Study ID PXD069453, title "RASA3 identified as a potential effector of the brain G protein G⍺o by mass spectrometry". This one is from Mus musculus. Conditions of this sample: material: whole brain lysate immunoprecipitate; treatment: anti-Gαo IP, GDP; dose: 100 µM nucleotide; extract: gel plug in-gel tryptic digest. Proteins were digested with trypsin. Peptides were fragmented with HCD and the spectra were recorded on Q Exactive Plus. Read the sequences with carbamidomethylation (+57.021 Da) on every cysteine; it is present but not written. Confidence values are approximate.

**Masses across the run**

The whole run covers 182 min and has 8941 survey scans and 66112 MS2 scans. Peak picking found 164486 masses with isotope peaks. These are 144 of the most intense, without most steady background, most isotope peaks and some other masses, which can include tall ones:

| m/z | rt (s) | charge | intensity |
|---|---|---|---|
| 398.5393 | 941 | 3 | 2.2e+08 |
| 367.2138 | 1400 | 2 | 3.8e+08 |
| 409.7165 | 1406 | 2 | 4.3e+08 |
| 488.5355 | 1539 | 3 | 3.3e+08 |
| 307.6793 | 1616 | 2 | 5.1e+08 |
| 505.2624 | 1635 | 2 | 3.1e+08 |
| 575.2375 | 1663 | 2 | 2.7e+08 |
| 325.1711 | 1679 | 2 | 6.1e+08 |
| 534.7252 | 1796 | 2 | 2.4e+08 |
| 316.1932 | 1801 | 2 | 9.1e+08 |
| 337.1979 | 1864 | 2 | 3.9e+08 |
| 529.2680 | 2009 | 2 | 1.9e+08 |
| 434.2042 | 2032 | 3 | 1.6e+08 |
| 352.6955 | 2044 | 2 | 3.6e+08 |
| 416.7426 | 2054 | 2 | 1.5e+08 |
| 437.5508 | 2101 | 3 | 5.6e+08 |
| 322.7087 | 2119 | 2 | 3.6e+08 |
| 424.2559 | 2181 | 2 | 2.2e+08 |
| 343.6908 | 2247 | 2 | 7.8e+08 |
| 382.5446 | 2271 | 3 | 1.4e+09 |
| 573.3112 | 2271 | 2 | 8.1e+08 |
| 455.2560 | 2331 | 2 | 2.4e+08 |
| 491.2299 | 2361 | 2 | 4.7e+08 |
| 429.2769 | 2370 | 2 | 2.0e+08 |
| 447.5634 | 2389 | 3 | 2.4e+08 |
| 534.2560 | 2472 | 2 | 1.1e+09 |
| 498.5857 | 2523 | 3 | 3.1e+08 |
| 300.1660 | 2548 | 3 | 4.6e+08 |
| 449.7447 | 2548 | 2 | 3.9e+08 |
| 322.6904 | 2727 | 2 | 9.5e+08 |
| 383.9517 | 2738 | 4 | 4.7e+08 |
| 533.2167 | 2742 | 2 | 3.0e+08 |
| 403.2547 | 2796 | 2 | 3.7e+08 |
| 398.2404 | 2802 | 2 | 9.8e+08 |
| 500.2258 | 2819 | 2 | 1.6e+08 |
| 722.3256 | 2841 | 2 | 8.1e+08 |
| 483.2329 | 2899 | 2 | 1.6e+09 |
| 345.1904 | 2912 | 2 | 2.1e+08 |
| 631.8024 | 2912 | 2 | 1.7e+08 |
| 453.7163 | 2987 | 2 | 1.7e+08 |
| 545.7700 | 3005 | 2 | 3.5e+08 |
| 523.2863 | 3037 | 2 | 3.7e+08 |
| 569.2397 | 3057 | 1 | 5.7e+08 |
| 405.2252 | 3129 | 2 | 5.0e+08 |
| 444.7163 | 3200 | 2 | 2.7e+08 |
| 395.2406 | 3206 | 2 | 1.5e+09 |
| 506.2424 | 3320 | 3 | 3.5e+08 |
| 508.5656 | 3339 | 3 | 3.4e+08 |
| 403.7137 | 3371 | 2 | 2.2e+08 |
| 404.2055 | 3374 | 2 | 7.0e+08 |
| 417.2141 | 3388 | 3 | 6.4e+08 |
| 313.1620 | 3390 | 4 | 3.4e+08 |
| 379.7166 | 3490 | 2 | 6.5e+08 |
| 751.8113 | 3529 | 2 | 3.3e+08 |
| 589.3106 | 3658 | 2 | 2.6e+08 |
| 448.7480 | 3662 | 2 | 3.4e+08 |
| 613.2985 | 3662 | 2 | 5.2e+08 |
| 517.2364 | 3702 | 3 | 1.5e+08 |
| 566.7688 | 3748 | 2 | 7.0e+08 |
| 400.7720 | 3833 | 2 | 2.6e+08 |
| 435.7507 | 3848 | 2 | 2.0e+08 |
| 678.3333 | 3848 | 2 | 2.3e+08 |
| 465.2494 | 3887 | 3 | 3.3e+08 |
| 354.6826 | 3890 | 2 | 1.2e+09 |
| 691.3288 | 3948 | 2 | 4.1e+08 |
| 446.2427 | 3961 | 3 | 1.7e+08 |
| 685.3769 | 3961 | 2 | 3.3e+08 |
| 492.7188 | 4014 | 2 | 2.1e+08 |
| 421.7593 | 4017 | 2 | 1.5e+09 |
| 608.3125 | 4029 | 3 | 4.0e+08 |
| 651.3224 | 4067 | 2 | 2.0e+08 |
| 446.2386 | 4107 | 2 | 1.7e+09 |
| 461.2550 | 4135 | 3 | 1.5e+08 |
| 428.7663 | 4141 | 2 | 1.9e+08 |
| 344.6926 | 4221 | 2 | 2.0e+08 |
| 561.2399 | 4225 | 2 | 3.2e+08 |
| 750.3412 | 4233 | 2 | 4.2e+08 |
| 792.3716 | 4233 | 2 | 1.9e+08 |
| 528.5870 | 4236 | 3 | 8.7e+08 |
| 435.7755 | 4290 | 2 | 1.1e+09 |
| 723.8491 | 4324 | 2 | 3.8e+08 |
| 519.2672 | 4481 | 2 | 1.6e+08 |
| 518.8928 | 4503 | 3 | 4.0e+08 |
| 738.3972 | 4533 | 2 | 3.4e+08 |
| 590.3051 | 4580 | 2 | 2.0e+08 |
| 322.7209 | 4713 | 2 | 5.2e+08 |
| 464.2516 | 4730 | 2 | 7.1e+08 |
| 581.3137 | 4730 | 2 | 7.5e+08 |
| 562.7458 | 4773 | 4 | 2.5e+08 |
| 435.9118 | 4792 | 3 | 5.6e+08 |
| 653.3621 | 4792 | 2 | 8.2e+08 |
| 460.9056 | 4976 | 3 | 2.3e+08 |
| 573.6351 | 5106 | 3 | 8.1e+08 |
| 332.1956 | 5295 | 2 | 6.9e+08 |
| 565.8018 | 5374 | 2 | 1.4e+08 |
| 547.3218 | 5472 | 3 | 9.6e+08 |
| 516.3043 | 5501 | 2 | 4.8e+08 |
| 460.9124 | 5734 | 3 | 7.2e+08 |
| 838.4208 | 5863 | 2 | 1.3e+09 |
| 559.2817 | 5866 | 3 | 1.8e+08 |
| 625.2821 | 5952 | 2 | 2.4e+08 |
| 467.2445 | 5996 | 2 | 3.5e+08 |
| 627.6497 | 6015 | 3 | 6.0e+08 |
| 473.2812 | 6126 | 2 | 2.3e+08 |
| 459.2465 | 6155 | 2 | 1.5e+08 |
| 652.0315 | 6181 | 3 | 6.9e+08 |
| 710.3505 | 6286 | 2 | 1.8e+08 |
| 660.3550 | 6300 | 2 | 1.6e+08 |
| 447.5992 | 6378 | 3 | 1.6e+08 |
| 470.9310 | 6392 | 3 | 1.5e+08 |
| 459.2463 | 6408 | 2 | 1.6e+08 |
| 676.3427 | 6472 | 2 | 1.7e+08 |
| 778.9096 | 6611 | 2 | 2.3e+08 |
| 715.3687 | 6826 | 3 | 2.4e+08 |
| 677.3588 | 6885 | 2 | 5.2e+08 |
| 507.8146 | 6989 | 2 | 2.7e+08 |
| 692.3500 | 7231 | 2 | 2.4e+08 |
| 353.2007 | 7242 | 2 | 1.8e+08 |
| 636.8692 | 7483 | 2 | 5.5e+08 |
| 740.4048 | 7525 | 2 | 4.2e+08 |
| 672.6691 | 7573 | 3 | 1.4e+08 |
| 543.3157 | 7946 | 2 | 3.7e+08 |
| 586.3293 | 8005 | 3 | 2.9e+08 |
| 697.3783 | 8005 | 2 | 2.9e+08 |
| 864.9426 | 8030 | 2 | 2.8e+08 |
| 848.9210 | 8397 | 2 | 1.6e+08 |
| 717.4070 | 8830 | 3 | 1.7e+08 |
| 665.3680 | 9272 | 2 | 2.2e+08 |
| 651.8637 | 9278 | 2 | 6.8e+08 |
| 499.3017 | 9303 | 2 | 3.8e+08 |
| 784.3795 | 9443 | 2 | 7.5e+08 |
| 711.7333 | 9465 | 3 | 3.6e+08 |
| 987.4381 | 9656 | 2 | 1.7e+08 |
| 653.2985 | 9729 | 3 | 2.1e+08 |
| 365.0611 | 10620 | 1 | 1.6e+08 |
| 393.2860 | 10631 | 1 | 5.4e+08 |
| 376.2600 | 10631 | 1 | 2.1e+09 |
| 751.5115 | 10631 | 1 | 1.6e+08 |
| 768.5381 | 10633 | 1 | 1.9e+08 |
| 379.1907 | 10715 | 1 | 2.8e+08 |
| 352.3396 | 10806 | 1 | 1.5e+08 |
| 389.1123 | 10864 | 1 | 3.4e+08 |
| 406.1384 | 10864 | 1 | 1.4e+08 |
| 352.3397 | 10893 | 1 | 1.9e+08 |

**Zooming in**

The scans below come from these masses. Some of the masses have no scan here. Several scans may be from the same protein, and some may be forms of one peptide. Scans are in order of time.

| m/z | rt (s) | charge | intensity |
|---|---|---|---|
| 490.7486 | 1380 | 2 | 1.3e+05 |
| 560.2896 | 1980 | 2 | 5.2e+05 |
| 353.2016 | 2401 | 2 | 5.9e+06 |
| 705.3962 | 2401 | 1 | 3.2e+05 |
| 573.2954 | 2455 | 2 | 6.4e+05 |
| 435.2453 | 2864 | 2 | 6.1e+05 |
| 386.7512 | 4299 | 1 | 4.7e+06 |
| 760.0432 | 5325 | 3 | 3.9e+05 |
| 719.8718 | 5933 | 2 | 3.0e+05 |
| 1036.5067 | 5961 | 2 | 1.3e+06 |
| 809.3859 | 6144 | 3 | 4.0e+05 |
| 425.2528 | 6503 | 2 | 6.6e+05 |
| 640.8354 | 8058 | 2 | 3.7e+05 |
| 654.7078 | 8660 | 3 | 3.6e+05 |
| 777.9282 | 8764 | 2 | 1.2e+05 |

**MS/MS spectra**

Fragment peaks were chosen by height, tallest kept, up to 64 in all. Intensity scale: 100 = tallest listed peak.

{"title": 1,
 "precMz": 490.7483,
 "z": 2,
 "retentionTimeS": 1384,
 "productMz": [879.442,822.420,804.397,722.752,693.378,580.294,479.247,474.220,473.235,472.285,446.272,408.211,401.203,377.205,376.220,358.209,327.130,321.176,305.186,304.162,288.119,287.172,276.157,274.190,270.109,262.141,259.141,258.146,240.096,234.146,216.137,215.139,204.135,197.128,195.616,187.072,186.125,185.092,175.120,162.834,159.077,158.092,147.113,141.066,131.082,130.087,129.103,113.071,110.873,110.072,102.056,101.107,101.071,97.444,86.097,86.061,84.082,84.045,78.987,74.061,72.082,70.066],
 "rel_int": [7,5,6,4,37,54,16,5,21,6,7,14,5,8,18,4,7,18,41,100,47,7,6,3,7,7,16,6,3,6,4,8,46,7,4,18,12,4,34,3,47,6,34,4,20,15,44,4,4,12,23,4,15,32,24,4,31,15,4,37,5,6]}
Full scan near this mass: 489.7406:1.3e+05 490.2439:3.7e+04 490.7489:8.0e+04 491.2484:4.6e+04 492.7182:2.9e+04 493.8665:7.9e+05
Ions assigned:
m/z 147.113: y1 +K
m/z 234.146: y2 +S
m/z 321.176: y3 +S
m/z 408.211: y4 +S
m/z 479.247: y5 +A
m/z 580.294: y6 +T
m/z 693.378: y7 +I
m/z 822.420: y8 +E
m/z 879.442: y9 +G
m/z 159.077: b2 +TG
m/z 288.119: b3 +E
m/z 401.203: b4 +I
m/z 129.103: y1-H2O
m/z 130.087: y1-NH3
m/z 216.137: y2-H2O
m/z 141.066: b2-H2O
m/z 270.109: b3-H2O
m/z 74.061: a1
m/z 131.082: a2
m/z 84.045: immonium E-H2O
m/z 84.082: immonium K-NH3
m/z 86.097: immonium L/I
m/z 101.107: immonium K
m/z 102.056: immonium E
Possible identities: {"TGEITASSSK": 0.99}

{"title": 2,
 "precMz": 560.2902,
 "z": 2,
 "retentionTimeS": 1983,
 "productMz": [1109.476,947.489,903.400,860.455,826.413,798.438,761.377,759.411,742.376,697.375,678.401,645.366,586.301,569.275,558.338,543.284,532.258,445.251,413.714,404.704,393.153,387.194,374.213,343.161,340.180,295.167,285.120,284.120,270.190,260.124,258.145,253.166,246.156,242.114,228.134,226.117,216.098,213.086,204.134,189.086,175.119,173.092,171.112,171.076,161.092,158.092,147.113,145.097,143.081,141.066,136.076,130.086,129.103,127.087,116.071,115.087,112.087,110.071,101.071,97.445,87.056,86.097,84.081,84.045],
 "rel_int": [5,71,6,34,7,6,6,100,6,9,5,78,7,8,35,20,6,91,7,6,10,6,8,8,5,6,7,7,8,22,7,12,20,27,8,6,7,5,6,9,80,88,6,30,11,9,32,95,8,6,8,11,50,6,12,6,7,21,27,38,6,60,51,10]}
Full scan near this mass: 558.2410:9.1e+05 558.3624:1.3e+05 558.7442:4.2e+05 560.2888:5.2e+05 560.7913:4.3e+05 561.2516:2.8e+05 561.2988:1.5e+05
Ions assigned:
m/z 175.119: y1 +R
m/z 246.156: y2 +A
m/z 374.213: y3 +Q
m/z 445.251: y4 +A
m/z 558.338: y5 +I
m/z 645.366: y6 +S
m/z 759.411: y7 +N
m/z 860.455: y8 +T
m/z 947.489: y9 +S
m/z 173.092: b2 +TA
m/z 260.124: b3 +S
m/z 158.092: y1-NH3
m/z 242.114: b3-H2O
m/z 343.161: b4-H2O
m/z 145.097: a2
m/z 161.092: int ST-CO
m/z 171.076: int ST-H2O
m/z 189.086: int ST
m/z 216.098: int TN
m/z 84.045: immonium Q-NH3
m/z 86.097: immonium L/I
m/z 87.056: immonium N
m/z 101.071: immonium Q
m/z 112.087: immonium R-NH3
Possible identities: {"TASTNSIAQAR": 0.99}

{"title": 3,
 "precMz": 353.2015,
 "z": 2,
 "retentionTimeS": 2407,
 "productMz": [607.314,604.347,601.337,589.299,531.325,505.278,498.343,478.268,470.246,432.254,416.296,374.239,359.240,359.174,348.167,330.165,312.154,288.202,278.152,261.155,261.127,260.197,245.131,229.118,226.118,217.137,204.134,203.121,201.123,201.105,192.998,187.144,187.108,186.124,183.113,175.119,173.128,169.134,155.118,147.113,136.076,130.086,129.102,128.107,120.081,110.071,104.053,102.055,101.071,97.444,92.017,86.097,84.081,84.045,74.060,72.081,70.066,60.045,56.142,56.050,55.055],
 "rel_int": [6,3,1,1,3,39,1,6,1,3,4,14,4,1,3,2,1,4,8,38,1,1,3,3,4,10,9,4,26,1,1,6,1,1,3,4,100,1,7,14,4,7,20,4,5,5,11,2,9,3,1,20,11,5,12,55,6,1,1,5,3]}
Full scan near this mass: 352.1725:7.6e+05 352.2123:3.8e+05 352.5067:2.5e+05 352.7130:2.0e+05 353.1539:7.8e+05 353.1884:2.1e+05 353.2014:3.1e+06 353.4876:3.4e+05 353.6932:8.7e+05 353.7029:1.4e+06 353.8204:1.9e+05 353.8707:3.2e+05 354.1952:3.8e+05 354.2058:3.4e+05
Ions assigned:
m/z 147.113: y1 +K
m/z 204.134: y2 +G
m/z 261.155: y3 +G
m/z 374.239: y4 +I
m/z 505.278: y5 +M
m/z 604.347: y6 +V
m/z 201.123: b2 +TV
m/z 129.102: y1-H2O
m/z 130.086: y1-NH3
m/z 186.124: y2-H2O
m/z 187.108: y2-NH3
m/z 183.113: b2-H2O
m/z 74.060: a1
m/z 173.128: a2
m/z 217.137: int MI-CO
m/z 245.131: int MI
m/z 359.174: int MIGG
m/z 72.081: immonium V
m/z 84.081: immonium K-NH3
m/z 86.097: immonium L/I
m/z 104.053: immonium M
Possible identities: {"TVMIGGK": 0.99}

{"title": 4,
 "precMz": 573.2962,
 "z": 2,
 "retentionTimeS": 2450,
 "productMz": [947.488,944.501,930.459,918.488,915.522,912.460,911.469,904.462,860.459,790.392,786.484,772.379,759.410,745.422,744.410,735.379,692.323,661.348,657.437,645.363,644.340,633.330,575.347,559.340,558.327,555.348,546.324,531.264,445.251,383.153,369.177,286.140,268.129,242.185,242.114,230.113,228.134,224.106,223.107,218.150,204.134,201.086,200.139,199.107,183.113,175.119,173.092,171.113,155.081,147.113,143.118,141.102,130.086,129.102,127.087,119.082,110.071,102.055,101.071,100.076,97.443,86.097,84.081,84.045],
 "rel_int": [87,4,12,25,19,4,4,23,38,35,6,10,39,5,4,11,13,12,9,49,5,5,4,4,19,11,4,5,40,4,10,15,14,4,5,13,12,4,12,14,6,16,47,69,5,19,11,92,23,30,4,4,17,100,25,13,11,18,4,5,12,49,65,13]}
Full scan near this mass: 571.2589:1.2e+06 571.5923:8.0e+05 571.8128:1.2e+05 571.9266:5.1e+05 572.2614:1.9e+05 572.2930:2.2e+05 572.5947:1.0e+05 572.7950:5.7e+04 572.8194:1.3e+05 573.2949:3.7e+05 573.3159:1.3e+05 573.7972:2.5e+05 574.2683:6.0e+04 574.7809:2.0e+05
Relative to scan 2, the neutral mass is about 26.01 Da heavier. The peaks in common include scan 2's y1, y4, y6, y7, y8 and y9. Shifted by that mass: scan 2's b2 to 199.107, b3 to 286.140.
Ions assigned:
m/z 175.119: y1 +R
m/z 445.251: y4 +AQA
m/z 645.363: y6 +SI
m/z 759.410: y7 +N
m/z 860.459: y8 +T
m/z 947.488: y9 +S
m/z 199.107: b2 +[Delta:H(2)C(2)]-TA
m/z 286.140: b3 +S
m/z 772.379: b8
m/z 930.459: y9-NH3
m/z 268.129: b3-H2O
m/z 369.177: b4-H2O
m/z 100.076: a1
m/z 171.113: a2
m/z 84.045: immonium Q-NH3
m/z 86.097: immonium L/I
m/z 101.071: immonium Q
Possible identities: {"[Delta:H(2)C(2)]-TASTNSIAQAR": 0.60}

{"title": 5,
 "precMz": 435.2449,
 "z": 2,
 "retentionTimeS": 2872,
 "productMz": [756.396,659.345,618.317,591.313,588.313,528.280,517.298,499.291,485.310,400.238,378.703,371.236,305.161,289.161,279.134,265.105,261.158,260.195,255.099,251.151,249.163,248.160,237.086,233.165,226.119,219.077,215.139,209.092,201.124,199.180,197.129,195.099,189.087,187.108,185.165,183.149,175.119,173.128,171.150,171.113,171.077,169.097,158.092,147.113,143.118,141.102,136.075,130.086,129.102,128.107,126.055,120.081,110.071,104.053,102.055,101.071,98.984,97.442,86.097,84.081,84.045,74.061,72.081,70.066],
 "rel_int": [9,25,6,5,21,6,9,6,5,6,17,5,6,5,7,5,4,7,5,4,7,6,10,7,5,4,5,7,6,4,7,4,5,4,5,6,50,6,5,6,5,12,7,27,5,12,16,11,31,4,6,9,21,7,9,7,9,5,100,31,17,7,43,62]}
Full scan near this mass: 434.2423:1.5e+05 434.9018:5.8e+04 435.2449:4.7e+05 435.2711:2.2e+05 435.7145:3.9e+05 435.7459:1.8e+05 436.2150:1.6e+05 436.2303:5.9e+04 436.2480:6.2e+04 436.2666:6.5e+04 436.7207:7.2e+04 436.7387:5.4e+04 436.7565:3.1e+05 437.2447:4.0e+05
Ions assigned:
m/z 175.119: y1 +R
m/z 289.161: y2 +N
m/z 588.313: y5 +GLE
m/z 659.345: y6 +A
m/z 756.396: y7 +P
m/z 378.703: y7(2+)
m/z 158.092: y1-NH3
m/z 183.149: a2
m/z 226.119: int PAG
m/z 70.066: immonium P
m/z 84.045: immonium E-H2O
m/z 86.097: immonium L/I
m/z 102.055: immonium E
Possible identities: {"IPAGLENR": 0.99}

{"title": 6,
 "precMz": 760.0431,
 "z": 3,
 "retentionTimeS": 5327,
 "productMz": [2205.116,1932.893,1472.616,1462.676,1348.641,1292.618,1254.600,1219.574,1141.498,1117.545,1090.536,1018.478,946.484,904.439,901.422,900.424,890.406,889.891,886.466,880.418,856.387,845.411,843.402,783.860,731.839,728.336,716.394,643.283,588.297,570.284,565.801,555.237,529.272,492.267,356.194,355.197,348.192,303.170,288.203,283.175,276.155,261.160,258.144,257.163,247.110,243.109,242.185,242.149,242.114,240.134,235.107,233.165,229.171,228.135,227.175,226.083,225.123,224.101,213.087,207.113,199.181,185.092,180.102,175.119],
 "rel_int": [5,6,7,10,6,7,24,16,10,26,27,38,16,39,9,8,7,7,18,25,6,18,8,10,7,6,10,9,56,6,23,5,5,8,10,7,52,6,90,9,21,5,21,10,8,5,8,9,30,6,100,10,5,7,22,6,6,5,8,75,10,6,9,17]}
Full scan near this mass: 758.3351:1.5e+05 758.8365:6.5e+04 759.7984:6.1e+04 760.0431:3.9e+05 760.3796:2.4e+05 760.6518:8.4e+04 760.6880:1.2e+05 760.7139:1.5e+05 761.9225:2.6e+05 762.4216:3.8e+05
Ions assigned:
m/z 276.155: y2 +EK
m/z 588.297: y5 +PSQ
m/z 716.394: y6 +K
m/z 946.484: y8 +TE
m/z 1090.536: y10 +GS
m/z 1219.574: y11 +E
m/z 1348.641: y12 +E
m/z 1462.676: y13 +N
m/z 731.839: y13(2+)
m/z 845.411: y15(2+) +NL
m/z 235.107: b2 +AY
m/z 348.192: b3 +L
m/z 258.144: y2-H2O
m/z 570.284: y5-H2O
m/z 900.424: y16-H2O(2+)
m/z 207.113: a2
m/z 185.092: int PS
m/z 199.181: int LL-CO
m/z 227.175: int LL
m/z 228.135: int NL
m/z 242.149: int LQ
m/z 243.109: int QN
m/z 355.197: int EKP
m/z 356.194: int LQN
Possible identities: {"AYLLQNLNEEGSTEKPSQEK": 0.99}

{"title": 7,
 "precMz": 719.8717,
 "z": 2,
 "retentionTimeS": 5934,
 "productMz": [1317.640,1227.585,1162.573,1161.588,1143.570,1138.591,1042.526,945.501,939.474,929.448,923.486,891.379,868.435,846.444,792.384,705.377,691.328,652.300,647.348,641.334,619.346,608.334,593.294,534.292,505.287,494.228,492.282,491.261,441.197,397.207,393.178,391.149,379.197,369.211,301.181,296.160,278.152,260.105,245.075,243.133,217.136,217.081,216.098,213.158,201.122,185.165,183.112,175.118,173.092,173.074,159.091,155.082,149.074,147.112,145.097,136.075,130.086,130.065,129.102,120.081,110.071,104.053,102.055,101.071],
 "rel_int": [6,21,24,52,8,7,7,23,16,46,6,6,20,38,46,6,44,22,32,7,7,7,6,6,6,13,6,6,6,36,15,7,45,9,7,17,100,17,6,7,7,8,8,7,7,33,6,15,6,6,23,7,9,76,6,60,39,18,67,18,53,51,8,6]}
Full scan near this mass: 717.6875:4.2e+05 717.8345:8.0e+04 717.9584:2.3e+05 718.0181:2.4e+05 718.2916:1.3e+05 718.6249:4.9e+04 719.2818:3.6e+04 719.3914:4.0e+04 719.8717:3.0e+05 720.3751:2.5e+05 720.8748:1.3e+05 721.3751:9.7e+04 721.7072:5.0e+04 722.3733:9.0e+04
Ions assigned:
m/z 147.112: y1 +K
m/z 278.152: y2 +M
m/z 393.178: y3 +D
m/z 494.228: y4 +T
m/z 593.294: y5 +V
m/z 792.384: y7 +AQ
m/z 929.448: y8 +H
m/z 1042.526: y9 +L
m/z 1143.570: y10 +T
m/z 296.160: b3 +[Gln->pyro-Glu]-QIA
m/z 397.207: b4 +T
m/z 647.348: b6 +LH
m/z 846.444: b8 +AQ
m/z 1161.588: b11 +VTD
m/z 129.102: y1-H2O
m/z 130.086: y1-NH3
m/z 379.197: b4-H2O
m/z 492.282: b5-H2O
m/z 369.211: a4
m/z 145.097: int AT-CO
m/z 155.082: int AT-H2O
m/z 173.092: int AT
m/z 183.112: int VT-H2O
m/z 201.122: int VT
m/z 217.081: int TD
m/z 101.071: immonium Q
m/z 104.053: immonium M
m/z 110.071: immonium H
Possible identities: {"[Gln->pyro-Glu]-QIATLHAQVTDMK": 0.99}

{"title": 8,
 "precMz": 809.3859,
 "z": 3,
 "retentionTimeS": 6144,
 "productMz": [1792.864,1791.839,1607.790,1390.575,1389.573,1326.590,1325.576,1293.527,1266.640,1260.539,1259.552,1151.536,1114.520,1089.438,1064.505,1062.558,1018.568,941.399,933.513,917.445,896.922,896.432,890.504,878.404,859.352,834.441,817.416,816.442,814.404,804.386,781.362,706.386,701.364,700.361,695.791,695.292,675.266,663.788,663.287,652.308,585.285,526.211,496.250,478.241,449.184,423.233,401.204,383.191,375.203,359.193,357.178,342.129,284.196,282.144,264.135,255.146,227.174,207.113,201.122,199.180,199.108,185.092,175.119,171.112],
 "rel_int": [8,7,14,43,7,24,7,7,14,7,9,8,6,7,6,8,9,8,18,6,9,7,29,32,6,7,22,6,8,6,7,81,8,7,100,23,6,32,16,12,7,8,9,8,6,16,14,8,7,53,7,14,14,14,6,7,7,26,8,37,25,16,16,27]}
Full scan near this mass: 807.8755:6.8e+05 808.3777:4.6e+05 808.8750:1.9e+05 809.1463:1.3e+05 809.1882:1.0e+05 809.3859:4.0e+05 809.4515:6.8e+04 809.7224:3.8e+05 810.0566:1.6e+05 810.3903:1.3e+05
Ions assigned:
m/z 359.193: y3 +PDK
m/z 496.250: y4 +H
m/z 706.386: y6 +PL
m/z 834.441: y7 +Q
m/z 933.513: y8 +V
m/z 1062.558: y9 +E
m/z 1266.640: y11 +GF
m/z 1607.790: y14 +PED
m/z 804.386: y14(2+)
m/z 1791.839: y16 +PS
m/z 896.432: y16(2+)
m/z 478.241: y4-H2O
m/z 816.442: y7-H2O
m/z 817.416: y7-NH3
m/z 207.113: a2
m/z 264.135: int PSP-H2O
m/z 282.144: int PSP
m/z 342.129: int PED
m/z 357.178: int EVQ
m/z 383.191: int TPSP
m/z 401.204: int PTTT
m/z 526.211: int PSPED
m/z 585.285: int PTTTPS
Possible identities: {"YAPTTTPSPEDGFEVQPLHPDK": 0.90}

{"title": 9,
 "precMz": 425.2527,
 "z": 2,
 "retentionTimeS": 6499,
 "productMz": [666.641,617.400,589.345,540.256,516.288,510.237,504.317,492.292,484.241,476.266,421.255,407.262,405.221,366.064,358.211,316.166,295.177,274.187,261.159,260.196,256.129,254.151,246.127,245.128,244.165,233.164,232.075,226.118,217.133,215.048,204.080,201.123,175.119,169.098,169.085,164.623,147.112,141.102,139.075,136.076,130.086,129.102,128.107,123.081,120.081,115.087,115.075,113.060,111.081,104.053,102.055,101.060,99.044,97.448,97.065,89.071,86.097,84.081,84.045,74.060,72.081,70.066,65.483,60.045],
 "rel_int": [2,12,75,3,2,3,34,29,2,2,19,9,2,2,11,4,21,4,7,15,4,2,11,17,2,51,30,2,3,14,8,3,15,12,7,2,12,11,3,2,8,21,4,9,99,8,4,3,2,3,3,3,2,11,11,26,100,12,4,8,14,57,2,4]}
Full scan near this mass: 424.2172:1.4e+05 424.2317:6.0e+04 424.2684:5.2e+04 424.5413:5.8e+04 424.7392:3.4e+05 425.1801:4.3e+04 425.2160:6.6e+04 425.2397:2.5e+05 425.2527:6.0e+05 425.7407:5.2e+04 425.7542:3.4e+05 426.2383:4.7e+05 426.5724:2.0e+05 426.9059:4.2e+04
Ions assigned:
m/z 175.119: y1 +R
m/z 274.187: y2 +V
m/z 421.255: y3 +F
m/z 492.292: y4 +A
m/z 589.345: y5 +P
m/z 295.177: y5(2+)
m/z 261.159: b2 +FL
m/z 358.211: b3 +P
m/z 233.164: a2
m/z 141.102: int PA-CO
m/z 169.098: int PA
m/z 316.166: int PAF
m/z 70.066: immonium P
m/z 72.081: immonium V
m/z 86.097: immonium L/I
m/z 120.081: immonium F
Possible identities: {"FLPAFVR": 0.95}

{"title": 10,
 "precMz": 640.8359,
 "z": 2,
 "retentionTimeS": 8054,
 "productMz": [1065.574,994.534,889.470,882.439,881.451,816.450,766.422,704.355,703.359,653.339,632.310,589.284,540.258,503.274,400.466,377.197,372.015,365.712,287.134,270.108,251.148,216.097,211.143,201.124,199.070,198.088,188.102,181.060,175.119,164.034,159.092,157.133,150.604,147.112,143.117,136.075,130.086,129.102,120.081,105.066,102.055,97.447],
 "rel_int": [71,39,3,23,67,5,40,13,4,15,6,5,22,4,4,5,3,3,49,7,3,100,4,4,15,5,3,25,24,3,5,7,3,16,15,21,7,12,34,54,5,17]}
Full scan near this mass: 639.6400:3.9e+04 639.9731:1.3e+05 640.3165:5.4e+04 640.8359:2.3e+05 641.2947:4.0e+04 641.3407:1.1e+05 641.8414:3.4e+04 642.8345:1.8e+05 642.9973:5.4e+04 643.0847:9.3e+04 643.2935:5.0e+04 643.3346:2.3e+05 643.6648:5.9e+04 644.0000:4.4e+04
Ions assigned:
m/z 175.119: y1 +R
m/z 377.197: y2 +W[Oxidation]
m/z 540.258: y3 +Y
m/z 653.339: y4 +L
m/z 766.422: y5 +L
m/z 881.451: y6 +D
m/z 994.534: y7 +I
m/z 1065.574: y8 +A
m/z 216.097: b2 +SQ
m/z 287.134: b3 +A
m/z 198.088: b2-H2O
m/z 199.070: b2-NH3
m/z 270.108: b3-NH3
m/z 188.102: a2
m/z 136.075: immonium Y
m/z 159.092: immonium W
Possible identities: {"SQAIDLLYW[Oxidation]R": 0.90}

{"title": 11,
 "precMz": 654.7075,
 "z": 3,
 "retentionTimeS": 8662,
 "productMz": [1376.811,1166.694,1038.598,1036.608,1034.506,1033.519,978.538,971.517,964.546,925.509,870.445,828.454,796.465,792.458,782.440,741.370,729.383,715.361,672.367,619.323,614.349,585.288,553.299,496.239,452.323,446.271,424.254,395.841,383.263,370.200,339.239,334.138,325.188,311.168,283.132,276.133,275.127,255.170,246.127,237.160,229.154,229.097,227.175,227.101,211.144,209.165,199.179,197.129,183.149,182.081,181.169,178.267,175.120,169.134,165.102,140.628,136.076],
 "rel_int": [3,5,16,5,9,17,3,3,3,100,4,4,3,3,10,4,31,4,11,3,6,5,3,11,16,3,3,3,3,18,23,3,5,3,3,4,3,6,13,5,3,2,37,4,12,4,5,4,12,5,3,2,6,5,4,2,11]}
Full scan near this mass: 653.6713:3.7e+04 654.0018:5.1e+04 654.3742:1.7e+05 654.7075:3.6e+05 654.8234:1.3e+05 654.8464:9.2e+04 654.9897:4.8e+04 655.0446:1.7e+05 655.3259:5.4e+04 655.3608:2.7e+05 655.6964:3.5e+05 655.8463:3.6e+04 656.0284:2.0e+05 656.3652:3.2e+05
Ions assigned: none made
Possible identities: no reliable match

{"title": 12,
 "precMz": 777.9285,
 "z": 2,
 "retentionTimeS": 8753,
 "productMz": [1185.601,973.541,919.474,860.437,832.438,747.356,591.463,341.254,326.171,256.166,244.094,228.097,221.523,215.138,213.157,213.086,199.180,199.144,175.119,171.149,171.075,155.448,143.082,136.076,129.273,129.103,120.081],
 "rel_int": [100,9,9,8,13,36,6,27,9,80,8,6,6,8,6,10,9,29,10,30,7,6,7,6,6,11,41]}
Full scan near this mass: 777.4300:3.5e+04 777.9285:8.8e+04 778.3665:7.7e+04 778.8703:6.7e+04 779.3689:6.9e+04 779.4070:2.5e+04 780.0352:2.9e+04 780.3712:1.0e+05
Ions assigned:
m/z 175.119: y1 +R
m/z 747.356: y6
m/z 860.437: y7 +L
m/z 1185.601: y10 +PDL
m/z 199.144: b2 +VV
m/z 256.166: b3 +G
m/z 171.149: a2
m/z 213.086: int PD
m/z 326.171: int LPD
Possible identities: {"VVGLPDLLGNCLQR picked at isotope +1": 0.99}

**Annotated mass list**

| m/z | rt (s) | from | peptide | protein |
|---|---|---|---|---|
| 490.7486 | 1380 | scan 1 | TGEITASSSK | Nploc4 |
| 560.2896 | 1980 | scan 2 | TASTNSIAQAR | Gng12 |
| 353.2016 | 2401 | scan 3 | TVMIGGK | Pygb |
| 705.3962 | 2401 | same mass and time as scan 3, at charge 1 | TVMIGGK | Pygb |
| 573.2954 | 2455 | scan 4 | [Delta:H(2)C(2)]-TASTNSIAQAR (uncertain) | Gng12, if the peptide is right |
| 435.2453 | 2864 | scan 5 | IPAGLENR | Ddt |
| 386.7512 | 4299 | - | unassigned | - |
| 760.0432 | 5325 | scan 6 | AYLLQNLNEEGSTEKPSQEK | Ubr4 |
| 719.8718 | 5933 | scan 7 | [Gln->pyro-Glu]-QIATLHAQVTDMK | Myh9 |
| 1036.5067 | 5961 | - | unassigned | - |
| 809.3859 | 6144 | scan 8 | YAPTTTPSPEDGFEVQPLHPDK | Slc6a9 |
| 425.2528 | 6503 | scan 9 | FLPAFVR | Gfod1 (or a close relative) |
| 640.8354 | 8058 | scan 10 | SQAIDLLYW[Oxidation]R | a variant or close relative of Rtn1 |
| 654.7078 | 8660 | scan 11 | unassigned | - |
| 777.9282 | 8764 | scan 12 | VVGLPDLLGNCLQR picked at isotope +1 | Telo2 |